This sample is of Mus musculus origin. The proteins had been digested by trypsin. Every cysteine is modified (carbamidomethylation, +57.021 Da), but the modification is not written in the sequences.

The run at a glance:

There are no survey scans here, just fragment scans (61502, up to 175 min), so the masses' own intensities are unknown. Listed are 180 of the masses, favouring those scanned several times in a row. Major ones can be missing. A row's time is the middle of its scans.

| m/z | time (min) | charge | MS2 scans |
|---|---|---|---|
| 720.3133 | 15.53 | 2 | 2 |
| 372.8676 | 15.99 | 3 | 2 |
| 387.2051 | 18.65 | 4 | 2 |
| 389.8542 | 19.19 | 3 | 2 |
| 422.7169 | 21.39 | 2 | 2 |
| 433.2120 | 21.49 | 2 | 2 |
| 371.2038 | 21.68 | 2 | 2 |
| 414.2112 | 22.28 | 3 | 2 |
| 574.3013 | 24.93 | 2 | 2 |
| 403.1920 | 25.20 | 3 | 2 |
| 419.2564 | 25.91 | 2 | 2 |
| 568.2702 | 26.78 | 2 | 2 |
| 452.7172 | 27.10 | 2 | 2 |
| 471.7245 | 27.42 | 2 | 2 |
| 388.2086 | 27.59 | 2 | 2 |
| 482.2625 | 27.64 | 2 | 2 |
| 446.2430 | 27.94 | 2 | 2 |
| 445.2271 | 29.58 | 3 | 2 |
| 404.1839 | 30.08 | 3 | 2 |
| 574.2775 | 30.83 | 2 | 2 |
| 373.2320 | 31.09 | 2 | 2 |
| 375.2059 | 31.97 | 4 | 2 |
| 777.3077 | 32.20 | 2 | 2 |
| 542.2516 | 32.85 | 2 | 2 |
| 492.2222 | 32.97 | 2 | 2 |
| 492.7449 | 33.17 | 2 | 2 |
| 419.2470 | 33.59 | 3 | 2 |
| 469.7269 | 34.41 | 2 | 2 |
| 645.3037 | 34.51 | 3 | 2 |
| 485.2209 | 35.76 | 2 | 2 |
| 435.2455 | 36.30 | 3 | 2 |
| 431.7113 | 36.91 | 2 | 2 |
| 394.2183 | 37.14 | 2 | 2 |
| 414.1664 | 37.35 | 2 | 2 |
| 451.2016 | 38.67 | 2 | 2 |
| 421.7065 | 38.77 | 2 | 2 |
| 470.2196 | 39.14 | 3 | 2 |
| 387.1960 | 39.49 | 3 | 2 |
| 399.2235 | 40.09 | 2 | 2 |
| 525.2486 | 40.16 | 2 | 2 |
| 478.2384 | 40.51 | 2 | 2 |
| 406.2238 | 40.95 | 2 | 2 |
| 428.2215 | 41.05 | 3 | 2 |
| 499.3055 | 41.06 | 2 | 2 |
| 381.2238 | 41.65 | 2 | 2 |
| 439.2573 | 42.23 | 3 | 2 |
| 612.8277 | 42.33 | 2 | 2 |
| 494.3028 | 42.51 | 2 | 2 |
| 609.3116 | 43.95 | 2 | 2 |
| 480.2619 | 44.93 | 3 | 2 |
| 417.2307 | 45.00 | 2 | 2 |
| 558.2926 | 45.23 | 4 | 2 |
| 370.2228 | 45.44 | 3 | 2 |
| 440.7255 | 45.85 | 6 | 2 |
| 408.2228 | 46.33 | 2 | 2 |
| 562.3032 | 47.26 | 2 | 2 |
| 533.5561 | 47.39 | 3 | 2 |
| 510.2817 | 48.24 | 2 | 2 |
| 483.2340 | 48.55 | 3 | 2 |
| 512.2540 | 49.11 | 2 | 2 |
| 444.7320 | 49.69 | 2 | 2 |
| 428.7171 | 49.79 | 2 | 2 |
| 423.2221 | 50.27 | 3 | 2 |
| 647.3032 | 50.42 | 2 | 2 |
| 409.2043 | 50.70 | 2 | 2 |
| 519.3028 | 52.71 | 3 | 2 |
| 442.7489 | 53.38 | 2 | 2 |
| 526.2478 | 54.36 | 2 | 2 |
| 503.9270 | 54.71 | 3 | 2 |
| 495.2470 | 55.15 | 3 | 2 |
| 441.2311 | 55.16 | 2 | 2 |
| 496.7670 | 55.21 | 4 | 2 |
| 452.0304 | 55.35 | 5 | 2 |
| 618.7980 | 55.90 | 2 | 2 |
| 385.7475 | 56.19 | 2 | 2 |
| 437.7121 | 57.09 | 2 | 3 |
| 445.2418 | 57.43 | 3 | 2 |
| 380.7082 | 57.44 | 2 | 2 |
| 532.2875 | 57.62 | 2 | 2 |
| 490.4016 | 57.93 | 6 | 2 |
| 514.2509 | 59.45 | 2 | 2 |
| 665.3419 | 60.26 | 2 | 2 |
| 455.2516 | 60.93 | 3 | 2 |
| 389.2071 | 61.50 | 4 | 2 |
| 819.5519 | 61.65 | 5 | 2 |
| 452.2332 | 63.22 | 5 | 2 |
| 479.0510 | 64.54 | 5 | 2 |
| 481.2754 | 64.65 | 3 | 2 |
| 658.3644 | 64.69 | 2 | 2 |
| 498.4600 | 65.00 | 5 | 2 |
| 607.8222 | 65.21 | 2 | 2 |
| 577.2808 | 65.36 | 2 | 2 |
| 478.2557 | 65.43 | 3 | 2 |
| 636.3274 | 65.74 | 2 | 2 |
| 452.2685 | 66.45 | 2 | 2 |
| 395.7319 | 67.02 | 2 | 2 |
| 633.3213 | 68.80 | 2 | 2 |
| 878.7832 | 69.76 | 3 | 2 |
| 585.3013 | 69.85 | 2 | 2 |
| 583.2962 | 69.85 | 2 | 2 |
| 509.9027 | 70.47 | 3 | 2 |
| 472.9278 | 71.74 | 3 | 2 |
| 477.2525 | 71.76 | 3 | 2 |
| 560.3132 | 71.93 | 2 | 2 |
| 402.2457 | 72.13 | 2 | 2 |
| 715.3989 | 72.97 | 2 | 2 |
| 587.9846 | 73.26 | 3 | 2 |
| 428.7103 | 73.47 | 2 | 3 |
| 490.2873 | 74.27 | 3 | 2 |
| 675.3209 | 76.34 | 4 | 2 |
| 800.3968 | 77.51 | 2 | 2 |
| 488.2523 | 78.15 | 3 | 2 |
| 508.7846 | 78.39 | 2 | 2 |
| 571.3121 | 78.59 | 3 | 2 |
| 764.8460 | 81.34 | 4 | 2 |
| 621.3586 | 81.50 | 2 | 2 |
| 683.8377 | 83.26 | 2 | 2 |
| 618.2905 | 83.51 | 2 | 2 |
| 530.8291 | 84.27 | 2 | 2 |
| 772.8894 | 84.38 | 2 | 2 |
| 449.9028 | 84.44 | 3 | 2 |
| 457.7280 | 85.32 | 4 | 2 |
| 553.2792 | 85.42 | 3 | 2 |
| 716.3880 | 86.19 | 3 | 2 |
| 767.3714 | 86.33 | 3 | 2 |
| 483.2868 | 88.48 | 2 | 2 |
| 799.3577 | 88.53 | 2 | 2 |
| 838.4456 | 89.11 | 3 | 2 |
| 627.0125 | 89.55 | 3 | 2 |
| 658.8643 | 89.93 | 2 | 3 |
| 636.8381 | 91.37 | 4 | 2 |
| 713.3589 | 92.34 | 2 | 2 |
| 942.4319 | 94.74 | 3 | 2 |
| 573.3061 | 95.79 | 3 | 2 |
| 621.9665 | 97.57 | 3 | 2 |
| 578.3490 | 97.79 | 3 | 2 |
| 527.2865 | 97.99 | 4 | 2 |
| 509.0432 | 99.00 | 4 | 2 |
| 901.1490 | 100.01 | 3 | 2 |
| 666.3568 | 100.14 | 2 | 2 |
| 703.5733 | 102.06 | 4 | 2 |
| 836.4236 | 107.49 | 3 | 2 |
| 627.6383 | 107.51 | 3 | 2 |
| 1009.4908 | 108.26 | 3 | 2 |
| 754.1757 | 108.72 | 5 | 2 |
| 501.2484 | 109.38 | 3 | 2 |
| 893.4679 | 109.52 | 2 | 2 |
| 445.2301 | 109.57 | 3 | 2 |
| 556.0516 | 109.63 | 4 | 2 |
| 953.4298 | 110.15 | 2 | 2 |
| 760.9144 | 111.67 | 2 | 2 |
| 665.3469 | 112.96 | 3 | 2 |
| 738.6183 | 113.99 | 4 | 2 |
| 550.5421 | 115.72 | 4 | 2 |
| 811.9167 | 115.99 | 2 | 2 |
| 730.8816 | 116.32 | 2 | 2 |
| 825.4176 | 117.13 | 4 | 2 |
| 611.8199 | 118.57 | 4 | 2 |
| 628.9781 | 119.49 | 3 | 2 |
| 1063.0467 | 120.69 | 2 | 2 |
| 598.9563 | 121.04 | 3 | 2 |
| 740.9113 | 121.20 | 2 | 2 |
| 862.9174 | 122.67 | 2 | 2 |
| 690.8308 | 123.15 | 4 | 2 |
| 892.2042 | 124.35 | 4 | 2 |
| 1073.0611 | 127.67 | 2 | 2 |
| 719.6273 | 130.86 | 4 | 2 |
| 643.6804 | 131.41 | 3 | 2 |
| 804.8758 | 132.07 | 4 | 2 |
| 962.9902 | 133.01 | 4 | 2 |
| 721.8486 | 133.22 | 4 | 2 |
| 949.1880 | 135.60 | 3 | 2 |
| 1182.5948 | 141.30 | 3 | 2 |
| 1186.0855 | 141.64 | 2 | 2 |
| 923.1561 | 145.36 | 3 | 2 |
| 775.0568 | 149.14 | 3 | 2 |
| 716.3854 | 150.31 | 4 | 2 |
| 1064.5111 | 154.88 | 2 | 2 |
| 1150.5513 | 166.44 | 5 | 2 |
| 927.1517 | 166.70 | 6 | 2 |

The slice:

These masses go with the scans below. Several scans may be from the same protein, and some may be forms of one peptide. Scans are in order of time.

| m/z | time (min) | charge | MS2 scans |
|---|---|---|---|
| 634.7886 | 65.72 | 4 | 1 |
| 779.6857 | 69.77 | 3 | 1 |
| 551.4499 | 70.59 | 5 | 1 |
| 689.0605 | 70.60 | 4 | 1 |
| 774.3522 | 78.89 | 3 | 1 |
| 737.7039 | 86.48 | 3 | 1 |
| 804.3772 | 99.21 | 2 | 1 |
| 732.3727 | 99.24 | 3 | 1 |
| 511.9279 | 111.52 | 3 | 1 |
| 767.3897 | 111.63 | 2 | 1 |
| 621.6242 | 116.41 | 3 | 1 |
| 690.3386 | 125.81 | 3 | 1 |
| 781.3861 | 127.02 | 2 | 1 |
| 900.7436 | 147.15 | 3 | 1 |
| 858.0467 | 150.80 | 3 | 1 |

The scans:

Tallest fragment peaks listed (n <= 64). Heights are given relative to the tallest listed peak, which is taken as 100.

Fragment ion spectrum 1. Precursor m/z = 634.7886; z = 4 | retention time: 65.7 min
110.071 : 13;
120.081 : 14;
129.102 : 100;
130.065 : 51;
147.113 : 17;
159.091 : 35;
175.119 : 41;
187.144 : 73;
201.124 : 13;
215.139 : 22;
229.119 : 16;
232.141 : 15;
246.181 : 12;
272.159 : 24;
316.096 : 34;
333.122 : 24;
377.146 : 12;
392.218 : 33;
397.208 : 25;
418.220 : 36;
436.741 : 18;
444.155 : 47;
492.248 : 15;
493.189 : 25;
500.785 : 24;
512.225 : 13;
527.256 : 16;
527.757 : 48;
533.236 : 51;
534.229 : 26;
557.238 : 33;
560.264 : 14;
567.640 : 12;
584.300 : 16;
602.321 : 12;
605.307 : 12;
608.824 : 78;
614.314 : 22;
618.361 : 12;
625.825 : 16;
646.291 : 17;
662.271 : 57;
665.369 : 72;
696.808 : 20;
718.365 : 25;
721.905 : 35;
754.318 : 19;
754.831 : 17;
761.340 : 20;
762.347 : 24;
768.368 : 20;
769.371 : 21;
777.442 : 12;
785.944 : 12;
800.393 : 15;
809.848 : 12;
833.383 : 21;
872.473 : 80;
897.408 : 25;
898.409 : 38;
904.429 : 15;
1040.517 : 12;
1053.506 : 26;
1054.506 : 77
Ranking:
1. KTEPSAWTQDTGDTNAN[+0.9840]GKDWGR [98%]
What each peak is:
110.071 : 13 "none";
120.081 : 14 "none";
129.102 : 100 "none";
130.065 : 51 "none";
147.113 : 17 "none";
159.091 : 35 "imm W";
175.119 : 41 "y1";
187.144 : 73 "none";
201.124 : 13 "none";
215.139 : 22 "none";
229.119 : 16 "none";
232.141 : 15 "y2";
246.181 : 12 "none";
272.159 : 24 "none";
316.096 : 34 "none";
333.122 : 24 "none";
377.146 : 12 "none";
392.218 : 33 "none";
397.208 : 25 "none";
418.220 : 36 "y3";
436.741 : 18 "none";
444.155 : 47 "none";
492.248 : 15 "none";
493.189 : 25 "none";
500.785 : 24 "none";
512.225 : 13 "none";
527.256 : 16 "none";
527.757 : 48 "none";
533.236 : 51 "y4";
534.229 : 26 "none";
557.238 : 33 "none";
560.264 : 14 "y10²⁺";
567.640 : 12 "none";
584.300 : 16 "none";
602.321 : 12 "none";
605.307 : 12 "none";
608.824 : 78 "none";
614.314 : 22 "b6";
618.361 : 12 "none";
625.825 : 16 "none";
646.291 : 17 "y12²⁺";
662.271 : 57 "none";
665.369 : 72 "none";
696.808 : 20 "y13²⁺";
718.365 : 25 "y6";
721.905 : 35 "none";
754.318 : 19 "y14²⁺";
754.831 : 17 "none";
761.340 : 20 "none";
762.347 : 24 "none";
768.368 : 20 "none";
769.371 : 21 "none";
777.442 : 12 "none";
785.944 : 12 "none";
800.393 : 15 "b7";
809.848 : 12 "y15-NH3²⁺";
833.383 : 21 "y7";
872.473 : 80 "none";
897.408 : 25 "none";
898.409 : 38 "none";
904.429 : 15 "y8";
1040.517 : 12 "none";
1053.506 : 26 "none";
1054.506 : 77 "none"

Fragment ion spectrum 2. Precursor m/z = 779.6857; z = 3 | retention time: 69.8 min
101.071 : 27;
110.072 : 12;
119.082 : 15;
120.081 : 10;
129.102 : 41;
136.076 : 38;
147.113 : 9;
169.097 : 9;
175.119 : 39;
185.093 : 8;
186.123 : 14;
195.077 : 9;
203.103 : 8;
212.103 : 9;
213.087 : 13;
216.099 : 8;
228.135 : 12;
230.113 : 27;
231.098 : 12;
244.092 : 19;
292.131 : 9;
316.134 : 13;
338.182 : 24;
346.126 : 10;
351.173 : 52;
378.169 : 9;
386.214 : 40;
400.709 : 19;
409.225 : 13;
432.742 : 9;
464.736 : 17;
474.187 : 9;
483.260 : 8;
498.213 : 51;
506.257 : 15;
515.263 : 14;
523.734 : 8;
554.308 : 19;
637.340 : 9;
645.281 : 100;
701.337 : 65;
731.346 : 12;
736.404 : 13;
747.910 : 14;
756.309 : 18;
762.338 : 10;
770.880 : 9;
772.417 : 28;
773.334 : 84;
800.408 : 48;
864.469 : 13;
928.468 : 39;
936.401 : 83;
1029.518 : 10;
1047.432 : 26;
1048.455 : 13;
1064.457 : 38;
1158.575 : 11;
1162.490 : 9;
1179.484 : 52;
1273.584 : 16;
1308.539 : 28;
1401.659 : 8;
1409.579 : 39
Ranking:
1. TQRPAM[+15.9949]VQTEDQYQFCYR [99%]
What each peak is:
101.071 : 27 "imm Q";
110.072 : 12 "none";
119.082 : 15 "none";
120.081 : 10 "imm F";
129.102 : 41 "none";
136.076 : 38 "imm Y";
147.113 : 9 "none";
169.097 : 9 "internal-PA";
175.119 : 39 "y1";
185.093 : 8 "none";
186.123 : 14 "none";
195.077 : 9 "none";
203.103 : 8 "internal-TE-CO";
212.103 : 9 "b2-H2O";
213.087 : 13 "b2-NH3";
216.099 : 8 "internal-DQ-CO";
228.135 : 12 "internal-VQ";
230.113 : 27 "b2";
231.098 : 12 "internal-TE";
244.092 : 19 "internal-DQ";
292.131 : 9 "internal-QY";
316.134 : 13 "internal-PAM[+15.9949]";
338.182 : 24 "y2";
346.126 : 10 "internal-TED";
351.173 : 52 "b6²⁺";
378.169 : 9 "none";
386.214 : 40 "b3";
400.709 : 19 "b7²⁺";
409.225 : 13 "none";
432.742 : 9 "none";
464.736 : 17 "b8²⁺";
474.187 : 9 "none";
483.260 : 8 "b4";
498.213 : 51 "y3";
506.257 : 15 "b9-H2O²⁺";
515.263 : 14 "b9²⁺";
523.734 : 8 "none";
554.308 : 19 "b5";
637.340 : 9 "b6-CH4SO";
645.281 : 100 "y4";
701.337 : 65 "b6";
731.346 : 12 "none";
736.404 : 13 "b7-CH4SO";
747.910 : 14 "none";
756.309 : 18 "y5-NH3";
762.338 : 10 "none";
770.880 : 9 "none";
772.417 : 28 "a7";
773.334 : 84 "y5";
800.408 : 48 "b7";
864.469 : 13 "b8-CH4SO";
928.468 : 39 "b8";
936.401 : 83 "y6";
1029.518 : 10 "b9";
1047.432 : 26 "y7-NH3";
1048.455 : 13 "none";
1064.457 : 38 "y7";
1158.575 : 11 "b10";
1162.490 : 9 "none";
1179.484 : 52 "y8";
1273.584 : 16 "b11";
1308.539 : 28 "y9";
1401.659 : 8 "b12";
1409.579 : 39 "y10"

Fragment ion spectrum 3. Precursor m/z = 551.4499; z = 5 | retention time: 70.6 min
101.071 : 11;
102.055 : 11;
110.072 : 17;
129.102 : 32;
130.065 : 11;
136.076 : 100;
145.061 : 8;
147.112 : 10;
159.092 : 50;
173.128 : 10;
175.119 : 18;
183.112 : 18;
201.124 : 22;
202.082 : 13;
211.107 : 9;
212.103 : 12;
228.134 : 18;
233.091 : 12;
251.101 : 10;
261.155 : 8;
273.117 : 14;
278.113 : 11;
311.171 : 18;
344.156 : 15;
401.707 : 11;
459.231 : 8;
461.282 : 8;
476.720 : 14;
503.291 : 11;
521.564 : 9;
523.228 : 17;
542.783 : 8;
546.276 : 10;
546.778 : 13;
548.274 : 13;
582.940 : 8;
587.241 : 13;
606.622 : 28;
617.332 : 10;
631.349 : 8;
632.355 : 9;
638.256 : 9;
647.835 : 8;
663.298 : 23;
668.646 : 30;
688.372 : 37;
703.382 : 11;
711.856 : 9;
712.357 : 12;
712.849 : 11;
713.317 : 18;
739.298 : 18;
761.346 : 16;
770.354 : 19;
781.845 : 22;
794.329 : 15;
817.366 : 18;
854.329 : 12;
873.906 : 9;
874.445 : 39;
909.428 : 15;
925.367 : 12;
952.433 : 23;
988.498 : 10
Ranking:
1. SGGAAQDYWALAHKEDKADTDTSCR [99%]
What each peak is:
101.071 : 11 "imm Q";
102.055 : 11 "imm E";
110.072 : 17 "imm H";
129.102 : 32 "none";
130.065 : 11 "none";
136.076 : 100 "imm Y";
145.061 : 8 "b2";
147.112 : 10 "none";
159.092 : 50 "imm W";
173.128 : 10 "none";
175.119 : 18 "y1";
183.112 : 18 "none";
201.124 : 22 "none";
202.082 : 13 "b3";
211.107 : 9 "none";
212.103 : 12 "none";
228.134 : 18 "none";
233.091 : 12 "none";
251.101 : 10 "none";
261.155 : 8 "none";
273.117 : 14 "b4";
278.113 : 11 "none";
311.171 : 18 "none";
344.156 : 15 "b5";
401.707 : 11 "none";
459.231 : 8 "none";
461.282 : 8 "none";
476.720 : 14 "none";
503.291 : 11 "none";
521.564 : 9 "y13³⁺";
523.228 : 17 "y4";
542.783 : 8 "none";
546.276 : 10 "none";
546.778 : 13 "none";
548.274 : 13 "none";
582.940 : 8 "y15³⁺";
587.241 : 13 "b7";
606.622 : 28 "y16³⁺";
617.332 : 10 "none";
631.349 : 8 "none";
632.355 : 9 "none";
638.256 : 9 "y5";
647.835 : 8 "none";
663.298 : 23 "none";
668.646 : 30 "y17³⁺";
688.372 : 37 "none";
703.382 : 11 "none";
711.856 : 9 "none";
712.357 : 12 "none";
712.849 : 11 "none";
713.317 : 18 "y12²⁺";
739.298 : 18 "y6";
761.346 : 16 "y19³⁺";
770.354 : 19 "none";
781.845 : 22 "y13²⁺";
794.329 : 15 "none";
817.366 : 18 "y14²⁺";
854.329 : 12 "y7";
873.906 : 9 "y15²⁺";
874.445 : 39 "none";
909.428 : 15 "y16²⁺";
925.367 : 12 "y8";
952.433 : 23 "none";
988.498 : 10 "none"

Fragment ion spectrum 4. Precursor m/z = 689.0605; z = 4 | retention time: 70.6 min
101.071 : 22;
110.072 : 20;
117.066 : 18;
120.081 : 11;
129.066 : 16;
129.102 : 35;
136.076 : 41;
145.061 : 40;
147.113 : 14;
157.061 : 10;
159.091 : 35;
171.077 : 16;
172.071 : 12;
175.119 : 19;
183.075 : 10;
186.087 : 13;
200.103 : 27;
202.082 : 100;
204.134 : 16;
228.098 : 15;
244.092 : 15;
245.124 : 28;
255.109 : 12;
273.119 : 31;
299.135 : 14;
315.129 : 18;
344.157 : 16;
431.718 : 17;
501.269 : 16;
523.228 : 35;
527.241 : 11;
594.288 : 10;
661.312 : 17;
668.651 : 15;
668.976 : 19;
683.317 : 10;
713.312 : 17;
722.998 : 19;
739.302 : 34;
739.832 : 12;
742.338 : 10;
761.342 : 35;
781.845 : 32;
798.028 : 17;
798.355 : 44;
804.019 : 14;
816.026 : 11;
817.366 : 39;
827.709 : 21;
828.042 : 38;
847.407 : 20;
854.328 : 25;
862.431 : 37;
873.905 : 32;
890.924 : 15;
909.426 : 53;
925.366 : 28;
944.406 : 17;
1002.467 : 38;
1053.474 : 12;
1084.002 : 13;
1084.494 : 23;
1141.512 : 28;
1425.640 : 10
Same neutral mass as scan 3, in a different charge state and at about the same time. Recurring here: scan 3's y8, y12²⁺, y13²⁺, y14²⁺, y15²⁺, y16²⁺, y17³⁺ and y19³⁺.
Ranking:
1. SGGAAQDYWALAHKEDKADTDTSCR [99%]
What each peak is:
101.071 : 22 "imm Q";
110.072 : 20 "imm H";
117.066 : 18 "a2";
120.081 : 11 "none";
129.066 : 16 "internal-GA";
129.102 : 35 "none";
136.076 : 41 "imm Y";
145.061 : 40 "b2";
147.113 : 14 "none";
157.061 : 10 "none";
159.091 : 35 "imm W";
171.077 : 16 "none";
172.071 : 12 "none";
175.119 : 19 "y1";
183.075 : 10 "none";
186.087 : 13 "internal-GGA";
200.103 : 27 "internal-AQ";
202.082 : 100 "b3";
204.134 : 16 "none";
228.098 : 15 "none";
244.092 : 15 "internal-QD";
245.124 : 28 "a4";
255.109 : 12 "b4-H2O";
273.119 : 31 "b4";
299.135 : 14 "none";
315.129 : 18 "internal-AQD";
344.157 : 16 "b5";
431.718 : 17 "none";
501.269 : 16 "internal-KEDK";
523.228 : 35 "y4";
527.241 : 11 "y9²⁺";
594.288 : 10 "none";
661.312 : 17 "none";
668.651 : 15 "y17³⁺";
668.976 : 19 "none";
683.317 : 10 "none";
713.312 : 17 "y12²⁺";
722.998 : 19 "y18³⁺";
739.302 : 34 "y6";
739.832 : 12 "none";
742.338 : 10 "none";
761.342 : 35 "y19³⁺";
781.845 : 32 "y13²⁺";
798.028 : 17 "none";
798.355 : 44 "none";
804.019 : 14 "y20³⁺";
816.026 : 11 "none";
817.366 : 39 "y14²⁺";
827.709 : 21 "y21³⁺";
828.042 : 38 "y21³⁺ M+1";
847.407 : 20 "none";
854.328 : 25 "y7";
862.431 : 37 "none";
873.905 : 32 "y15²⁺";
890.924 : 15 "none";
909.426 : 53 "y16²⁺";
925.366 : 28 "y8";
944.406 : 17 "none";
1002.467 : 38 "y17²⁺";
1053.474 : 12 "y9";
1084.002 : 13 "y18²⁺";
1084.494 : 23 "none";
1141.512 : 28 "y19²⁺";
1425.640 : 10 "y12"

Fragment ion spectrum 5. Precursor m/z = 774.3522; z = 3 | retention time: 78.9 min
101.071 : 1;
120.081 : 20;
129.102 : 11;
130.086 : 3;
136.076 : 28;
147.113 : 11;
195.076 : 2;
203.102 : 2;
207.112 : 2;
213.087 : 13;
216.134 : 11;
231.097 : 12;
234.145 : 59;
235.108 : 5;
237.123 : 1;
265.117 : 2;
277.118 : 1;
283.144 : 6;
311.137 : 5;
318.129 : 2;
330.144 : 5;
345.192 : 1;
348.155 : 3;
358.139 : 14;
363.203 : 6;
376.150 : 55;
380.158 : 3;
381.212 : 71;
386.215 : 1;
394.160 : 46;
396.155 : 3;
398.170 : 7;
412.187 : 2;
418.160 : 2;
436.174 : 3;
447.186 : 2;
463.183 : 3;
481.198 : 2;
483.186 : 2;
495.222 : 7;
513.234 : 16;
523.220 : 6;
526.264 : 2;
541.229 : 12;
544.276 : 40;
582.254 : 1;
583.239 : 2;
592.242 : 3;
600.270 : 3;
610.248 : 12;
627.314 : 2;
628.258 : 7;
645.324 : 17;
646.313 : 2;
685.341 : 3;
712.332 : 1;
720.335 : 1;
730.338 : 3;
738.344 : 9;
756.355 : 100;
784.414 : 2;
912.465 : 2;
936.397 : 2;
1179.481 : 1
Compared with scan 2, the neutral mass is about 16.00 Da lighter. Recurring here: that scan's b3, y6 and y8. Shifted by that mass: that scan's b6 to 685.341, b7 to 784.414, b8 to 912.465.
Ranking:
1. TQRPAMVQTEDQYQFCYR [90%]
What each peak is:
101.071 : 1 "imm Q";
120.081 : 20 "imm F";
129.102 : 11 "none";
130.086 : 3 "none";
136.076 : 28 "imm Y";
147.113 : 11 "none";
195.076 : 2 "none";
203.102 : 2 "none";
207.112 : 2 "none";
213.087 : 13 "b2-NH3";
216.134 : 11 "none";
231.097 : 12 "none";
234.145 : 59 "none";
235.108 : 5 "none";
237.123 : 1 "none";
265.117 : 2 "none";
277.118 : 1 "none";
283.144 : 6 "none";
311.137 : 5 "none";
318.129 : 2 "none";
330.144 : 5 "none";
345.192 : 1 "none";
348.155 : 3 "none";
358.139 : 14 "none";
363.203 : 6 "none";
376.150 : 55 "none";
380.158 : 3 "none";
381.212 : 71 "none";
386.215 : 1 "b3";
394.160 : 46 "none";
396.155 : 3 "none";
398.170 : 7 "none";
412.187 : 2 "none";
418.160 : 2 "none";
436.174 : 3 "none";
447.186 : 2 "none";
463.183 : 3 "none";
481.198 : 2 "none";
483.186 : 2 "none";
495.222 : 7 "none";
513.234 : 16 "none";
523.220 : 6 "none";
526.264 : 2 "none";
541.229 : 12 "none";
544.276 : 40 "none";
582.254 : 1 "none";
583.239 : 2 "none";
592.242 : 3 "none";
600.270 : 3 "none";
610.248 : 12 "none";
627.314 : 2 "none";
628.258 : 7 "y4-NH3";
645.324 : 17 "none";
646.313 : 2 "none";
685.341 : 3 "b6";
712.332 : 1 "none";
720.335 : 1 "none";
730.338 : 3 "none";
738.344 : 9 "none";
756.355 : 100 "none";
784.414 : 2 "b7";
912.465 : 2 "b8";
936.397 : 2 "y6";
1179.481 : 1 "y8"

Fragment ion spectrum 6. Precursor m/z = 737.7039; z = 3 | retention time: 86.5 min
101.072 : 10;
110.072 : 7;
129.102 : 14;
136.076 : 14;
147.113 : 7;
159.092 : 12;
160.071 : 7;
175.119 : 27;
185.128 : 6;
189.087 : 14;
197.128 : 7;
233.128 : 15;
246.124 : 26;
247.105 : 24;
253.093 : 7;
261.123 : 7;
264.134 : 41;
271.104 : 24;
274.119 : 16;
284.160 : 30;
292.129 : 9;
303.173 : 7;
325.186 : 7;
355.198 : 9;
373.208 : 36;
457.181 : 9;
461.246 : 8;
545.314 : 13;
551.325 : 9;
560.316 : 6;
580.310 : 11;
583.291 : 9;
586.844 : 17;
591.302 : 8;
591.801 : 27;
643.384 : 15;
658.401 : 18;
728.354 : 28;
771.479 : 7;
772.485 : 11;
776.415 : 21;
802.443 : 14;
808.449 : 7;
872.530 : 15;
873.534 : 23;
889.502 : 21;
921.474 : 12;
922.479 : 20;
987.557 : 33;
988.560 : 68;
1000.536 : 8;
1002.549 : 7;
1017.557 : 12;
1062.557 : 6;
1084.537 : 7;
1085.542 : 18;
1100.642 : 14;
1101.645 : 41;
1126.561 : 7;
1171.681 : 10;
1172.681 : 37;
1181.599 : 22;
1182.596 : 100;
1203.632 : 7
Ranking:
1. LTQIETGENVTGM[+15.9949]ELEFKR [60%]
What each peak is:
101.072 : 10 "imm Q";
110.072 : 7 "none";
129.102 : 14 "none";
136.076 : 14 "none";
147.113 : 7 "none";
159.092 : 12 "none";
160.071 : 7 "none";
175.119 : 27 "y1";
185.128 : 6 "none";
189.087 : 14 "none";
197.128 : 7 "b2-H2O";
233.128 : 15 "none";
246.124 : 26 "none";
247.105 : 24 "none";
253.093 : 7 "none";
261.123 : 7 "none";
264.134 : 41 "none";
271.104 : 24 "none";
274.119 : 16 "none";
284.160 : 30 "none";
292.129 : 9 "none";
303.173 : 7 "none";
325.186 : 7 "b3-H2O";
355.198 : 9 "none";
373.208 : 36 "none";
457.181 : 9 "none";
461.246 : 8 "none";
545.314 : 13 "none";
551.325 : 9 "none";
560.316 : 6 "none";
580.310 : 11 "none";
583.291 : 9 "none";
586.844 : 17 "none";
591.302 : 8 "none";
591.801 : 27 "none";
643.384 : 15 "none";
658.401 : 18 "none";
728.354 : 28 "none";
771.479 : 7 "none";
772.485 : 11 "none";
776.415 : 21 "none";
802.443 : 14 "none";
808.449 : 7 "none";
872.530 : 15 "none";
873.534 : 23 "none";
889.502 : 21 "none";
921.474 : 12 "none";
922.479 : 20 "none";
987.557 : 33 "none";
988.560 : 68 "none";
1000.536 : 8 "none";
1002.549 : 7 "none";
1017.557 : 12 "none";
1062.557 : 6 "y9-CH4SO";
1084.537 : 7 "none";
1085.542 : 18 "b10";
1100.642 : 14 "none";
1101.645 : 41 "none";
1126.561 : 7 "y9";
1171.681 : 10 "none";
1172.681 : 37 "none";
1181.599 : 22 "none";
1182.596 : 100 "none";
1203.632 : 7 "none"
Looks chimeric with: TSIAIDTIINQKR (2+, m/z 736.92): 189.087 b2; 373.208 b4; 545.314 y4; 658.401 y5; 771.479 y6; 872.530 y7; 987.557 y8; 1100.642 y9; 1171.681 y10

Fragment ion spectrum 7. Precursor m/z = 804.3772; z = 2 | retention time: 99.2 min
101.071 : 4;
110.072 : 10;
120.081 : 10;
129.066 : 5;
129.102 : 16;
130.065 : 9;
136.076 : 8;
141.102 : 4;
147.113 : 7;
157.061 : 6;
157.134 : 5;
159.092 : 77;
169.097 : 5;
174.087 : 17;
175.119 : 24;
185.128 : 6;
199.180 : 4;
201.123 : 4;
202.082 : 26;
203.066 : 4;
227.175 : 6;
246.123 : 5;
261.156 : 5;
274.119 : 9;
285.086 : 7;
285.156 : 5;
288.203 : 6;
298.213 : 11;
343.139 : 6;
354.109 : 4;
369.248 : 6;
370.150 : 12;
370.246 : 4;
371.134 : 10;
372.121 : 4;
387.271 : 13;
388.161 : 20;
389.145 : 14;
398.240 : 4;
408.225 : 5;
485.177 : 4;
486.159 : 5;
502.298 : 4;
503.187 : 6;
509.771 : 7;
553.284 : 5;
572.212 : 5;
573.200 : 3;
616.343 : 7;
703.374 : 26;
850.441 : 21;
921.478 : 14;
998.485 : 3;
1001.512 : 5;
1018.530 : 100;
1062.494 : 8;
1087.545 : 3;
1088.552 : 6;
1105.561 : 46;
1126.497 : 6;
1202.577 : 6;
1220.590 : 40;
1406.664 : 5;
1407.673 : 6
Ranking:
1. NSWDSPAFSNDVIR [99%]
What each peak is:
101.071 : 4 "none";
110.072 : 10 "none";
120.081 : 10 "imm F";
129.066 : 5 "none";
129.102 : 16 "none";
130.065 : 9 "none";
136.076 : 8 "none";
141.102 : 4 "internal-PA-CO";
147.113 : 7 "none";
157.061 : 6 "none";
157.134 : 5 "none";
159.092 : 77 "imm W";
169.097 : 5 "internal-PA";
174.087 : 17 "a2";
175.119 : 24 "y1";
185.128 : 6 "none";
199.180 : 4 "none";
201.123 : 4 "none";
202.082 : 26 "b2";
203.066 : 4 "internal-DS";
227.175 : 6 "none";
246.123 : 5 "internal-SW-CO";
261.156 : 5 "none";
274.119 : 9 "internal-SW";
285.086 : 7 "none";
285.156 : 5 "none";
288.203 : 6 "y2";
298.213 : 11 "none";
343.139 : 6 "none";
354.109 : 4 "none";
369.248 : 6 "none";
370.150 : 12 "b3-H2O";
370.246 : 4 "y3-NH3";
371.134 : 10 "b3-NH3";
372.121 : 4 "none";
387.271 : 13 "y3";
388.161 : 20 "b3";
389.145 : 14 "internal-SWD";
398.240 : 4 "none";
408.225 : 5 "none";
485.177 : 4 "b4-H2O";
486.159 : 5 "b4-NH3";
502.298 : 4 "y4";
503.187 : 6 "b4";
509.771 : 7 "y9²⁺";
553.284 : 5 "y10²⁺";
572.212 : 5 "b5-H2O";
573.200 : 3 "none";
616.343 : 7 "y5";
703.374 : 26 "y6";
850.441 : 21 "y7";
921.478 : 14 "y8";
998.485 : 3 "none";
1001.512 : 5 "y9-NH3";
1018.530 : 100 "y9";
1062.494 : 8 "none";
1087.545 : 3 "y10-H2O";
1088.552 : 6 "none";
1105.561 : 46 "y10";
1126.497 : 6 "none";
1202.577 : 6 "y11-H2O";
1220.590 : 40 "y11";
1406.664 : 5 "y12";
1407.673 : 6 "y12 M+1"

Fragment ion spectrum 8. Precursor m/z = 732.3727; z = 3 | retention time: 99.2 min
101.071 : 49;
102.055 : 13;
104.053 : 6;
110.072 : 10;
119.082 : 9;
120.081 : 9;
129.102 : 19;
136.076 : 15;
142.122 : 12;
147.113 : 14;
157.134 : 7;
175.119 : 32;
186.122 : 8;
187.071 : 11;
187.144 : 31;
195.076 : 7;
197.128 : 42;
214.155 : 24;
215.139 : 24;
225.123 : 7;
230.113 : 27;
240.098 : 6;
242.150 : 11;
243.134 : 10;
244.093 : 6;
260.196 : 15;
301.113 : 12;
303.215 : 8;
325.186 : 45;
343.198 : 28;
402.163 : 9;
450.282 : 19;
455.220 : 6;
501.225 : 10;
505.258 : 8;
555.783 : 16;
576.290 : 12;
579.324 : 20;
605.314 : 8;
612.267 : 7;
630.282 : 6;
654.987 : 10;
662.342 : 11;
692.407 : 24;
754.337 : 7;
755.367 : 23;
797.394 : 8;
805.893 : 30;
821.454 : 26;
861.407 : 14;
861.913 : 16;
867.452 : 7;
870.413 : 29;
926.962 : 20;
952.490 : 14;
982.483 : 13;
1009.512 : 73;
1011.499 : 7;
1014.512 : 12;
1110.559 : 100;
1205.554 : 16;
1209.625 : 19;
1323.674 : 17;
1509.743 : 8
Ranking:
1. LTQIETGENVTGMELEFKR [99%]
What each peak is:
101.071 : 49 "imm Q";
102.055 : 13 "imm E";
104.053 : 6 "imm M";
110.072 : 10 "none";
119.082 : 9 "none";
120.081 : 9 "imm F";
129.102 : 19 "none";
136.076 : 15 "none";
142.122 : 12 "none";
147.113 : 14 "none";
157.134 : 7 "none";
175.119 : 32 "y1";
186.122 : 8 "none";
187.071 : 11 "internal-GE";
187.144 : 31 "a2";
195.076 : 7 "none";
197.128 : 42 "b2-H2O";
214.155 : 24 "internal-QI-CO";
215.139 : 24 "b2";
225.123 : 7 "internal-IE-H2O";
230.113 : 27 "internal-TQ";
240.098 : 6 "none";
242.150 : 11 "internal-QI";
243.134 : 10 "internal-IE";
244.093 : 6 "internal-EN";
260.196 : 15 "none";
301.113 : 12 "internal-GEN";
303.215 : 8 "y2";
325.186 : 45 "b3-H2O";
343.198 : 28 "b3";
402.163 : 9 "internal-TGEN";
450.282 : 19 "y3";
455.220 : 6 "none";
501.225 : 10 "none";
505.258 : 8 "y8²⁺";
555.783 : 16 "y9²⁺";
576.290 : 12 "none";
579.324 : 20 "y4";
605.314 : 8 "y10²⁺";
612.267 : 7 "none";
630.282 : 6 "none";
654.987 : 10 "none";
662.342 : 11 "y11²⁺";
692.407 : 24 "y5";
754.337 : 7 "none";
755.367 : 23 "y13²⁺";
797.394 : 8 "none";
805.893 : 30 "y14²⁺";
821.454 : 26 "y6";
861.407 : 14 "y15-H2O²⁺";
861.913 : 16 "y15-H2O²⁺ M+1";
867.452 : 7 "none";
870.413 : 29 "y15²⁺";
926.962 : 20 "y16²⁺";
952.490 : 14 "y7";
982.483 : 13 "y17-NH3²⁺";
1009.512 : 73 "y8";
1011.499 : 7 "none";
1014.512 : 12 "none";
1110.559 : 100 "y9";
1205.554 : 16 "none";
1209.625 : 19 "y10";
1323.674 : 17 "y11";
1509.743 : 8 "y13"

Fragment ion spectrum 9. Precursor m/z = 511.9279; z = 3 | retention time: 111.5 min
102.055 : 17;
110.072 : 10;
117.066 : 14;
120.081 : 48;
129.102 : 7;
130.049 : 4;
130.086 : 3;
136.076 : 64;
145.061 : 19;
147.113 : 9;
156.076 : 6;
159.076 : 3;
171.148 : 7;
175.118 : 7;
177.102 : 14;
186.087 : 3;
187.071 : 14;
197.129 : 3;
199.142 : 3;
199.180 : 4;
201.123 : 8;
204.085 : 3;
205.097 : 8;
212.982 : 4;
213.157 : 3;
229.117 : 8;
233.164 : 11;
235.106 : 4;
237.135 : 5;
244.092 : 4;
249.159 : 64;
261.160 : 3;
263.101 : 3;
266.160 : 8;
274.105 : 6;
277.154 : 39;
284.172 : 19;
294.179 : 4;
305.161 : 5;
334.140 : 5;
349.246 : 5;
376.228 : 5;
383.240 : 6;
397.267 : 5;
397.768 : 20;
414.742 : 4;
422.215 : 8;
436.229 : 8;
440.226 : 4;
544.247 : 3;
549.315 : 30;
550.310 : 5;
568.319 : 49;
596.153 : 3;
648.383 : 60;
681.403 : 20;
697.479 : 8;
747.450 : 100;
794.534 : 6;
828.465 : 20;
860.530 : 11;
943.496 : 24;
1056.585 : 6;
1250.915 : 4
Ranking:
1. SGEGFIDFIGQVHK [99%]
What each peak is:
102.055 : 17 "imm E";
110.072 : 10 "imm H";
117.066 : 14 "a2";
120.081 : 48 "imm F";
129.102 : 7 "y1-H2O";
130.049 : 4 "none";
130.086 : 3 "y1-NH3";
136.076 : 64 "none";
145.061 : 19 "b2";
147.113 : 9 "y1";
156.076 : 6 "none";
159.076 : 3 "none";
171.148 : 7 "none";
175.118 : 7 "none";
177.102 : 14 "none";
186.087 : 3 "none";
187.071 : 14 "none";
197.129 : 3 "none";
199.142 : 3 "none";
199.180 : 4 "none";
201.123 : 8 "none";
204.085 : 3 "none";
205.097 : 8 "none";
212.982 : 4 "none";
213.157 : 3 "none";
229.117 : 8 "none";
233.164 : 11 "none";
235.106 : 4 "none";
237.135 : 5 "none";
244.092 : 4 "internal-GEG";
249.159 : 64 "none";
261.160 : 3 "none";
263.101 : 3 "none";
266.160 : 8 "y2-H2O";
274.105 : 6 "b3";
277.154 : 39 "none";
284.172 : 19 "y2";
294.179 : 4 "none";
305.161 : 5 "none";
334.140 : 5 "internal-EGF";
349.246 : 5 "none";
376.228 : 5 "none";
383.240 : 6 "y3";
397.267 : 5 "none";
397.768 : 20 "none";
414.742 : 4 "y7²⁺";
422.215 : 8 "internal-GQVH";
436.229 : 8 "none";
440.226 : 4 "none";
544.247 : 3 "none";
549.315 : 30 "none";
550.310 : 5 "none";
568.319 : 49 "y5";
596.153 : 3 "none";
648.383 : 60 "none";
681.403 : 20 "y6";
697.479 : 8 "none";
747.450 : 100 "none";
794.534 : 6 "none";
828.465 : 20 "y7";
860.530 : 11 "none";
943.496 : 24 "y8";
1056.585 : 6 "y9";
1250.915 : 4 "none"
Looks chimeric with: YLVVLNFR (2+, m/z 512.30): 175.118 y1; 277.154 b2; 436.229 y3; 549.315 y4; 648.383 y5; 747.450 y6; 860.530 y7

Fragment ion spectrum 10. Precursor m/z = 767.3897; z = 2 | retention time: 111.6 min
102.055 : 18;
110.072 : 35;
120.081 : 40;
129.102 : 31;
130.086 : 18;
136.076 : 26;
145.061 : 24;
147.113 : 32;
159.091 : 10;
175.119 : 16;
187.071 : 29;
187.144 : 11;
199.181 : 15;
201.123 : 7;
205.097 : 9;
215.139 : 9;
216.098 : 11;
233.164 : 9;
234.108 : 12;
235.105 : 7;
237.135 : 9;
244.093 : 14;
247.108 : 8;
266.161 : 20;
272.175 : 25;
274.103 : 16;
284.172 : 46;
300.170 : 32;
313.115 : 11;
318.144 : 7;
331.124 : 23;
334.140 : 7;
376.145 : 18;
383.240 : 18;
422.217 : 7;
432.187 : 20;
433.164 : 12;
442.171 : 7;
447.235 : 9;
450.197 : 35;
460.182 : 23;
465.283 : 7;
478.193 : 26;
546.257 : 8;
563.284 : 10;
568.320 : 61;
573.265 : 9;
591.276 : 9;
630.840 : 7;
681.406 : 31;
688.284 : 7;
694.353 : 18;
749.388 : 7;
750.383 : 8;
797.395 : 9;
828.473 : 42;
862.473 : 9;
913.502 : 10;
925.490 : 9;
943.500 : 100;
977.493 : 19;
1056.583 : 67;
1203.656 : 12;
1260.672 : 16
Same neutral mass as scan 9, in a different charge state and at about the same time. Shared peaks include scan 9's y1, y2, y3, y5, y6, y7, y8 and y9.
Ranking:
1. SGEGFIDFIGQVHK [99%]
What each peak is:
102.055 : 18 "imm E";
110.072 : 35 "imm H";
120.081 : 40 "imm F";
129.102 : 31 "y1-H2O";
130.086 : 18 "y1-NH3";
136.076 : 26 "none";
145.061 : 24 "b2";
147.113 : 32 "y1";
159.091 : 10 "none";
175.119 : 16 "none";
187.071 : 29 "internal-GE";
187.144 : 11 "none";
199.181 : 15 "none";
201.123 : 7 "none";
205.097 : 9 "internal-GF";
215.139 : 9 "none";
216.098 : 11 "none";
233.164 : 9 "none";
234.108 : 12 "none";
235.105 : 7 "none";
237.135 : 9 "internal-VH";
244.093 : 14 "internal-GEG";
247.108 : 8 "none";
266.161 : 20 "y2-H2O";
272.175 : 25 "none";
274.103 : 16 "b3";
284.172 : 46 "y2";
300.170 : 32 "none";
313.115 : 11 "b4-H2O";
318.144 : 7 "none";
331.124 : 23 "b4";
334.140 : 7 "internal-EGF";
376.145 : 18 "none";
383.240 : 18 "y3";
422.217 : 7 "internal-GQVH";
432.187 : 20 "none";
433.164 : 12 "none";
442.171 : 7 "none";
447.235 : 9 "none";
450.197 : 35 "a5";
460.182 : 23 "b5-H2O";
465.283 : 7 "none";
478.193 : 26 "b5";
546.257 : 8 "none";
563.284 : 10 "a6";
568.320 : 61 "y5";
573.265 : 9 "b6-H2O";
591.276 : 9 "b6";
630.840 : 7 "y11²⁺";
681.406 : 31 "y6";
688.284 : 7 "none";
694.353 : 18 "none";
749.388 : 7 "none";
750.383 : 8 "none";
797.395 : 9 "none";
828.473 : 42 "y7";
862.473 : 9 "none";
913.502 : 10 "none";
925.490 : 9 "y8-H2O";
943.500 : 100 "y8";
977.493 : 19 "none";
1056.583 : 67 "y9";
1203.656 : 12 "y10";
1260.672 : 16 "y11"

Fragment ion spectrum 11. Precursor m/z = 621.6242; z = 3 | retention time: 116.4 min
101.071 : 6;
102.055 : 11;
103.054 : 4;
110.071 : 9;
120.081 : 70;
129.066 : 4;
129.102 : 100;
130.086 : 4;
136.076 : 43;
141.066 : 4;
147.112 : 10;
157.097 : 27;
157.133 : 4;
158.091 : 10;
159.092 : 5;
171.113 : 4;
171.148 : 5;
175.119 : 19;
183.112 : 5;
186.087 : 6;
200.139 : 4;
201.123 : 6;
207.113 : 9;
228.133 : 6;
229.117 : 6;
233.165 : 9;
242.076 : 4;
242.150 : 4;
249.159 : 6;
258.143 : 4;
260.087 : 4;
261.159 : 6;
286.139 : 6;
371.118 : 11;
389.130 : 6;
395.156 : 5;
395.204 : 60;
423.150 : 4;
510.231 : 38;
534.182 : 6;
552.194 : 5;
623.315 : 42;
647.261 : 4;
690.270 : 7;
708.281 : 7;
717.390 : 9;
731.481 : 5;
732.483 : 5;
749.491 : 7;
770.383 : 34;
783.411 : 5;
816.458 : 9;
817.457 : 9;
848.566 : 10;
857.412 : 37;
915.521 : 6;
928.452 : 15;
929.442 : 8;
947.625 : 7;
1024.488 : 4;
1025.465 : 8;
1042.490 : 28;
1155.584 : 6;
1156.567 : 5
Ranking:
1. GVEGSDYINASFIDGYR [50%]
2. GVEGSDYINASFLDGYR [50%]
The I/L forms fit the peaks equally well.
What each peak is (top candidate):
101.071 : 6 "none";
102.055 : 11 "imm E";
103.054 : 4 "none";
110.071 : 9 "none";
120.081 : 70 "imm F";
129.066 : 4 "none";
129.102 : 100 "a2";
130.086 : 4 "none";
136.076 : 43 "imm Y";
141.066 : 4 "none";
147.112 : 10 "none";
157.097 : 27 "b2";
157.133 : 4 "none";
158.091 : 10 "y1-NH3";
159.092 : 5 "none";
171.113 : 4 "none";
171.148 : 5 "none";
175.119 : 19 "y1";
183.112 : 5 "none";
186.087 : 6 "internal-NA";
200.139 : 4 "internal-IN-CO";
201.123 : 6 "internal-VE-CO";
207.113 : 9 "none";
228.133 : 6 "internal-IN";
229.117 : 6 "internal-VE";
233.165 : 9 "internal-FI-CO";
242.076 : 4 "internal-GSD-H2O";
242.150 : 4 "none";
249.159 : 6 "none";
258.143 : 4 "a3";
260.087 : 4 "internal-GSD";
261.159 : 6 "internal-FI";
286.139 : 6 "b3";
371.118 : 11 "none";
389.130 : 6 "internal-EGSD";
395.156 : 5 "none";
395.204 : 60 "y3";
423.150 : 4 "internal-GSDY";
510.231 : 38 "y4";
534.182 : 6 "none";
552.194 : 5 "none";
623.315 : 42 "y5";
647.261 : 4 "none";
690.270 : 7 "b7-H2O";
708.281 : 7 "b7";
717.390 : 9 "none";
731.481 : 5 "none";
732.483 : 5 "none";
749.491 : 7 "none";
770.383 : 34 "y6";
783.411 : 5 "none";
816.458 : 9 "none";
817.457 : 9 "none";
848.566 : 10 "none";
857.412 : 37 "y7";
915.521 : 6 "none";
928.452 : 15 "y8";
929.442 : 8 "none";
947.625 : 7 "none";
1024.488 : 4 "y9-H2O";
1025.465 : 8 "y9-NH3";
1042.490 : 28 "y9";
1155.584 : 6 "y10";
1156.567 : 5 "none"

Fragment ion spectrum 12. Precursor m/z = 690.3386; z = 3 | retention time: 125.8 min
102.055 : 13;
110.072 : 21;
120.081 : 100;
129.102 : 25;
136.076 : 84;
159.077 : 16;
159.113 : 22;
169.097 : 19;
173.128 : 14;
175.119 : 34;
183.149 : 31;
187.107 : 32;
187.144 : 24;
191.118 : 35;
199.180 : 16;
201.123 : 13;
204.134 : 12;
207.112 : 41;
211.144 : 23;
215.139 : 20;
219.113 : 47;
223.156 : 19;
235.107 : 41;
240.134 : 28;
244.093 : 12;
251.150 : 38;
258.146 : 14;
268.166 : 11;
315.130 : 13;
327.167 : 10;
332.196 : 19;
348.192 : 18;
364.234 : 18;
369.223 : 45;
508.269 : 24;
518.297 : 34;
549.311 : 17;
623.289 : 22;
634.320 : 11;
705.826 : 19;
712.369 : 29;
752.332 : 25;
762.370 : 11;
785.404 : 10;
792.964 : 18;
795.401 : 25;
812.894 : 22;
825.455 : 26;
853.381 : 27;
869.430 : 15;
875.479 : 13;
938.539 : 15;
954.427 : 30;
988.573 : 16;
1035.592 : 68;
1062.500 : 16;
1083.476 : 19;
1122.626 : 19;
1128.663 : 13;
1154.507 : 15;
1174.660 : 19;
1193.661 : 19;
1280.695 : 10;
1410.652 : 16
Ranking:
1. AYIATQGPLAETTEDFWR [99%]
What each peak is:
102.055 : 13 "imm E";
110.072 : 21 "none";
120.081 : 100 "imm F";
129.102 : 25 "none";
136.076 : 84 "imm Y";
159.077 : 16 "none";
159.113 : 22 "none";
169.097 : 19 "none";
173.128 : 14 "none";
175.119 : 34 "y1";
183.149 : 31 "none";
187.107 : 32 "none";
187.144 : 24 "none";
191.118 : 35 "none";
199.180 : 16 "none";
201.123 : 13 "none";
204.134 : 12 "none";
207.112 : 41 "a2";
211.144 : 23 "none";
215.139 : 20 "none";
219.113 : 47 "none";
223.156 : 19 "none";
235.107 : 41 "b2";
240.134 : 28 "none";
244.093 : 12 "none";
251.150 : 38 "none";
258.146 : 14 "none";
268.166 : 11 "internal-GPL";
315.130 : 13 "none";
327.167 : 10 "none";
332.196 : 19 "none";
348.192 : 18 "b3";
364.234 : 18 "none";
369.223 : 45 "none";
508.269 : 24 "y3";
518.297 : 34 "none";
549.311 : 17 "none";
623.289 : 22 "y4";
634.320 : 11 "none";
705.826 : 19 "none";
712.369 : 29 "none";
752.332 : 25 "y5";
762.370 : 11 "none";
785.404 : 10 "none";
792.964 : 18 "none";
795.401 : 25 "none";
812.894 : 22 "none";
825.455 : 26 "none";
853.381 : 27 "y6";
869.430 : 15 "none";
875.479 : 13 "none";
938.539 : 15 "none";
954.427 : 30 "y7";
988.573 : 16 "none";
1035.592 : 68 "none";
1062.500 : 16 "none";
1083.476 : 19 "y8";
1122.626 : 19 "none";
1128.663 : 13 "none";
1154.507 : 15 "y9";
1174.660 : 19 "none";
1193.661 : 19 "none";
1280.695 : 10 "none";
1410.652 : 16 "none"
Looks chimeric with: VSASPLLYTLMGK (2+, m/z 690.38): 187.107 b2; 204.134 y2; 258.146 b3; 712.369 y6; 825.455 y7; 938.539 y8; 1035.592 y9; 1122.626 y10; 1193.661 y11; 1280.695 y12

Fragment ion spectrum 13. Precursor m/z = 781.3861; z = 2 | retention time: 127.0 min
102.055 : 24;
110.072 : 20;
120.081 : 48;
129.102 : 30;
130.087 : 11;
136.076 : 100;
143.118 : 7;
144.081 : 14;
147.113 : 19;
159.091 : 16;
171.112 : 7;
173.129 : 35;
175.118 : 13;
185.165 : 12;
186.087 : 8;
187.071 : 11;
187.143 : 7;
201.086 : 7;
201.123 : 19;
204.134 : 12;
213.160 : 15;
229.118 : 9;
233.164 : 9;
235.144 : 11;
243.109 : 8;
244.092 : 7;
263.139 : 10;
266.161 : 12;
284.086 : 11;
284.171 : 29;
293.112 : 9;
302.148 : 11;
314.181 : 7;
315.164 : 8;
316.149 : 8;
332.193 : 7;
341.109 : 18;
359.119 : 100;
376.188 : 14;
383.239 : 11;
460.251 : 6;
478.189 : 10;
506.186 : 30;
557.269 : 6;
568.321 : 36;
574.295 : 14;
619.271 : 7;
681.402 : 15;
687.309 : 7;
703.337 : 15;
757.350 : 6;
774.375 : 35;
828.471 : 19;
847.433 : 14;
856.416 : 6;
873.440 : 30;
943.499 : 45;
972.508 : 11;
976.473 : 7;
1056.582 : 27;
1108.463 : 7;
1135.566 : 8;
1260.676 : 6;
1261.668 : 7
Compared with scan 10, this peptide measures about 27.99 Da heavier. Shared peaks include scan 10's y2, y3, y5, y6, y7, y8, y9 and y11. Shifted by that mass: that scan's b4 to 359.119, b5 to 506.186, b6 to 619.271.
Ranking:
1. [+27.9949]-SGEGFIDFIGQVHK [60%]
2. S[+27.9949]GEGFIDFIGQVHK [25%]
Localization is not certain.
What each peak is (top candidate):
102.055 : 24 "imm E";
110.072 : 20 "imm H";
120.081 : 48 "imm F";
129.102 : 30 "y1-H2O";
130.087 : 11 "y1-NH3";
136.076 : 100 "none";
143.118 : 7 "internal-IG-CO";
144.081 : 14 "none";
147.113 : 19 "y1";
159.091 : 16 "none";
171.112 : 7 "internal-IG";
173.129 : 35 "none";
175.118 : 13 "none";
185.165 : 12 "none";
186.087 : 8 "internal-GQ";
187.071 : 11 "internal-GE";
187.143 : 7 "none";
201.086 : 7 "none";
201.123 : 19 "internal-ID-CO";
204.134 : 12 "none";
213.160 : 15 "none";
229.118 : 9 "internal-ID";
233.164 : 9 "none";
235.144 : 11 "none";
243.109 : 8 "none";
244.092 : 7 "internal-GEG";
263.139 : 10 "none";
266.161 : 12 "y2-H2O";
284.086 : 11 "b3-H2O";
284.171 : 29 "y2";
293.112 : 9 "none";
302.148 : 11 "none";
314.181 : 7 "none";
315.164 : 8 "none";
316.149 : 8 "none";
332.193 : 7 "none";
341.109 : 18 "b4-H2O";
359.119 : 100 "b4";
376.188 : 14 "internal-FID";
383.239 : 11 "y3";
460.251 : 6 "none";
478.189 : 10 "a5";
506.186 : 30 "b5";
557.269 : 6 "none";
568.321 : 36 "y5";
574.295 : 14 "none";
619.271 : 7 "b6";
681.402 : 15 "y6";
687.309 : 7 "none";
703.337 : 15 "none";
757.350 : 6 "none";
774.375 : 35 "none";
828.471 : 19 "y7";
847.433 : 14 "none";
856.416 : 6 "none";
873.440 : 30 "none";
943.499 : 45 "y8";
972.508 : 11 "none";
976.473 : 7 "none";
1056.582 : 27 "y9";
1108.463 : 7 "none";
1135.566 : 8 "none";
1260.676 : 6 "y11";
1261.668 : 7 "none"

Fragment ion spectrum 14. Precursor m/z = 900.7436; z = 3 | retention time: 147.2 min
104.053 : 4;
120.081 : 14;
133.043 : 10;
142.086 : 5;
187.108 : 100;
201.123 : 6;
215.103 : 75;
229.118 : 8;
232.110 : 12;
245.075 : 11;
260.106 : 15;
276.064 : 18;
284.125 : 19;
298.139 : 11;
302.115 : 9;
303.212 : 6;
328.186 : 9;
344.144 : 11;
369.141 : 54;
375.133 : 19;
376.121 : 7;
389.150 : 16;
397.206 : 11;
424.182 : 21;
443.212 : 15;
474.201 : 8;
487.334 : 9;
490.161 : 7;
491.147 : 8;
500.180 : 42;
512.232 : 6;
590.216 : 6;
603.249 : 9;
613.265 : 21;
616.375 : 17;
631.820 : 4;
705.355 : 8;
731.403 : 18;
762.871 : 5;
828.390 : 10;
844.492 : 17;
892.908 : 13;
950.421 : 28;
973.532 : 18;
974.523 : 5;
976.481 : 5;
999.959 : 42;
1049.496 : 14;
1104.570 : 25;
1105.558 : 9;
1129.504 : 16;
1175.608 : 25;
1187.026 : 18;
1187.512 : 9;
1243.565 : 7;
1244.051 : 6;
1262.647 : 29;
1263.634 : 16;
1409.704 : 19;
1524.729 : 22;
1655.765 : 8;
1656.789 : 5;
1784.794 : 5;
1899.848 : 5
Ranking:
1. DVLDCVVDEMDFSAMELDEALRK [99%]
What each peak is:
104.053 : 4 "imm M";
120.081 : 14 "imm F";
133.043 : 10 "imm C(cam)";
142.086 : 5 "none";
187.108 : 100 "a2";
201.123 : 6 "internal-LD-CO";
215.103 : 75 "b2";
229.118 : 8 "internal-LD";
232.110 : 12 "internal-CV-CO";
245.075 : 11 "internal-DE";
260.106 : 15 "internal-CV";
276.064 : 18 "internal-DC";
284.125 : 19 "none";
298.139 : 11 "none";
302.115 : 9 "none";
303.212 : 6 "y2";
328.186 : 9 "b3";
344.144 : 11 "internal-VDE";
369.141 : 54 "none";
375.133 : 19 "internal-DCV";
376.121 : 7 "none";
389.150 : 16 "internal-LDC";
397.206 : 11 "none";
424.182 : 21 "none";
443.212 : 15 "b4";
474.201 : 8 "internal-DCVV";
487.334 : 9 "y4";
490.161 : 7 "none";
491.147 : 8 "none";
500.180 : 42 "none";
512.232 : 6 "none";
590.216 : 6 "none";
603.249 : 9 "b5";
613.265 : 21 "none";
616.375 : 17 "y5";
631.820 : 4 "y11²⁺";
705.355 : 8 "y12²⁺";
731.403 : 18 "y6";
762.871 : 5 "y13²⁺";
828.390 : 10 "y14²⁺";
844.492 : 17 "y7";
892.908 : 13 "y15²⁺";
950.421 : 28 "y16²⁺";
973.532 : 18 "y8";
974.523 : 5 "none";
976.481 : 5 "none";
999.959 : 42 "y17²⁺";
1049.496 : 14 "y18²⁺";
1104.570 : 25 "y9";
1105.558 : 9 "none";
1129.504 : 16 "y19²⁺";
1175.608 : 25 "y10";
1187.026 : 18 "y20²⁺";
1187.512 : 9 "none";
1243.565 : 7 "y21²⁺";
1244.051 : 6 "none";
1262.647 : 29 "y11";
1263.634 : 16 "none";
1409.704 : 19 "y12";
1524.729 : 22 "y13";
1655.765 : 8 "y14";
1656.789 : 5 "none";
1784.794 : 5 "y15";
1899.848 : 5 "y16"

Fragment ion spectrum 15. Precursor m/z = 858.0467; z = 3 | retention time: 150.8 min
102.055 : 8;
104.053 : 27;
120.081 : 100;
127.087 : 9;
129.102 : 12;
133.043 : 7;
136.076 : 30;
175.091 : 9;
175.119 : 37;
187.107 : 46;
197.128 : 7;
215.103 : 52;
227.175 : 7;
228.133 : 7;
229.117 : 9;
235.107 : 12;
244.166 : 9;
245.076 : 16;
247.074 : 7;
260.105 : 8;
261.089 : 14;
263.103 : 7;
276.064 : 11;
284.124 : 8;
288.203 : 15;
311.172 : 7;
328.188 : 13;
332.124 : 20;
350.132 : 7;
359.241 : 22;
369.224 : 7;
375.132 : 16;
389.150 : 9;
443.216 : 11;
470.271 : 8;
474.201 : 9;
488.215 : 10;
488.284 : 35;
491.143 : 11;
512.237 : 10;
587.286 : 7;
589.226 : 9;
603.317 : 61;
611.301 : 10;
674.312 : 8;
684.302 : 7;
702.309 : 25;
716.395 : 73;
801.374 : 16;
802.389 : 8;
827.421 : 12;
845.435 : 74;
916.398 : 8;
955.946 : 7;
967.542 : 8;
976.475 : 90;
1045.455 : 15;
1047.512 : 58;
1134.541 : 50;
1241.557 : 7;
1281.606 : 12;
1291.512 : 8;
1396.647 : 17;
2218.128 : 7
Against scan 14, this peptide measures about 128.09 Da lighter. The peaks in common include that scan's b2, b3 and b4. Moved by the same mass: that scan's y2 to 175.119 (y1 here), y4 to 359.241 (y3 here), y5 to 488.284 (y4 here), y6 to 603.317 (y5 here), y7 to 716.395 (y6 here).
Ranking:
1. DVLDCVVDEMDFSAMELDEALR [99%]
What each peak is:
102.055 : 8 "imm E";
104.053 : 27 "imm M";
120.081 : 100 "imm F";
127.087 : 9 "none";
129.102 : 12 "none";
133.043 : 7 "imm C(cam)";
136.076 : 30 "none";
175.091 : 9 "none";
175.119 : 37 "y1";
187.107 : 46 "a2";
197.128 : 7 "none";
215.103 : 52 "b2";
227.175 : 7 "none";
228.133 : 7 "none";
229.117 : 9 "internal-LD";
235.107 : 12 "internal-FS";
244.166 : 9 "none";
245.076 : 16 "internal-DE";
247.074 : 7 "internal-MD";
260.105 : 8 "internal-CV";
261.089 : 14 "internal-EM";
263.103 : 7 "internal-DF";
276.064 : 11 "internal-DC";
284.124 : 8 "none";
288.203 : 15 "y2";
311.172 : 7 "none";
328.188 : 13 "b3";
332.124 : 20 "internal-AME";
350.132 : 7 "internal-DFS";
359.241 : 22 "y3";
369.224 : 7 "none";
375.132 : 16 "internal-DCV";
389.150 : 9 "internal-LDC";
443.216 : 11 "b4";
470.271 : 8 "y4-H2O";
474.201 : 9 "internal-DCVV";
488.215 : 10 "internal-VLDC";
488.284 : 35 "y4";
491.143 : 11 "internal-DEMD";
512.237 : 10 "none";
587.286 : 7 "none";
589.226 : 9 "none";
603.317 : 61 "y5";
611.301 : 10 "none";
674.312 : 8 "none";
684.302 : 7 "b6-H2O";
702.309 : 25 "b6";
716.395 : 73 "y6";
801.374 : 16 "b7";
802.389 : 8 "none";
827.421 : 12 "y7-H2O";
845.435 : 74 "y7";
916.398 : 8 "b8";
955.946 : 7 "none";
967.542 : 8 "none";
976.475 : 90 "y8";
1045.455 : 15 "b9";
1047.512 : 58 "y9";
1134.541 : 50 "y10";
1241.557 : 7 "none";
1281.606 : 12 "y11";
1291.512 : 8 "b11";
1396.647 : 17 "y12";
2218.128 : 7 "none"

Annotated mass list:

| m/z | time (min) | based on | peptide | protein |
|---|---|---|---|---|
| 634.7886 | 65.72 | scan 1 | KTEPSAWTQDTGDTNAN[+0.9840]GKDWGR | Mtdh |
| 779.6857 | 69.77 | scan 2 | TQRPAM[+15.9949]VQTEDQYQFCYR | Ptprd |
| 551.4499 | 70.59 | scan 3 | SGGAAQDYWALAHKEDKADTDTSCR | Iqsec1 |
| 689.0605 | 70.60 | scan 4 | SGGAAQDYWALAHKEDKADTDTSCR | Iqsec1 |
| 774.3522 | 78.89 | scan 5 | TQRPAMVQTEDQYQFCYR | Ptprd |
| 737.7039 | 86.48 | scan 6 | LTQIETGENVTGM[+15.9949]ELEFKR (uncertain) | Ptprd, if the peptide is right |
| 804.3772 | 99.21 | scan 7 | NSWDSPAFSNDVIR | Iqsec1 |
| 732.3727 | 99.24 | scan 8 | LTQIETGENVTGMELEFKR | Ptprd |
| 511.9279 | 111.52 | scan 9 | SGEGFIDFIGQVHK | Ptprd (or a close relative) |
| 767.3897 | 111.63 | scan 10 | SGEGFIDFIGQVHK | Ptprd (or a close relative) |
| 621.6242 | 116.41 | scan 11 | GVEGSDYINASFIDGYR (I or L uncertain) | Ptprd (or a close relative) |
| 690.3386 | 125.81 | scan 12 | AYIATQGPLAETTEDFWR | Ptprd (or a close relative) |
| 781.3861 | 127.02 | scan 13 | [+27.9949]-SGEGFIDFIGQVHK (uncertain) | Ptprd (or a close relative), if the peptide is right |
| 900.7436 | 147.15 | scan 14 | DVLDCVVDEMDFSAMELDEALRK | Iqsec1 |
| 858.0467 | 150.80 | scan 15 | DVLDCVVDEMDFSAMELDEALR | Iqsec1 |

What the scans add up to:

- Scans 2, 5, 8, 9, 10, 11 and 12: 5 peptides of Receptor-type tyrosine-protein phosphatase delta (Ptprd, Q64487). These scans cover residues 1632-1650, 1693-1709, 1713-1730, 1816-1829 and 1881-1898 of its 1912 residues. 3 of the peptides could also come from a close relative. Scans 6 and 13 may belong here too.
- Scans 3, 4, 7, 14 and 15: 4 peptides of IQ motif and SEC7 domain-containing protein 1 (Iqsec1, Q8R0S2). These scans cover residues 334-358, 509-522 and 586-608 of its 961 residues.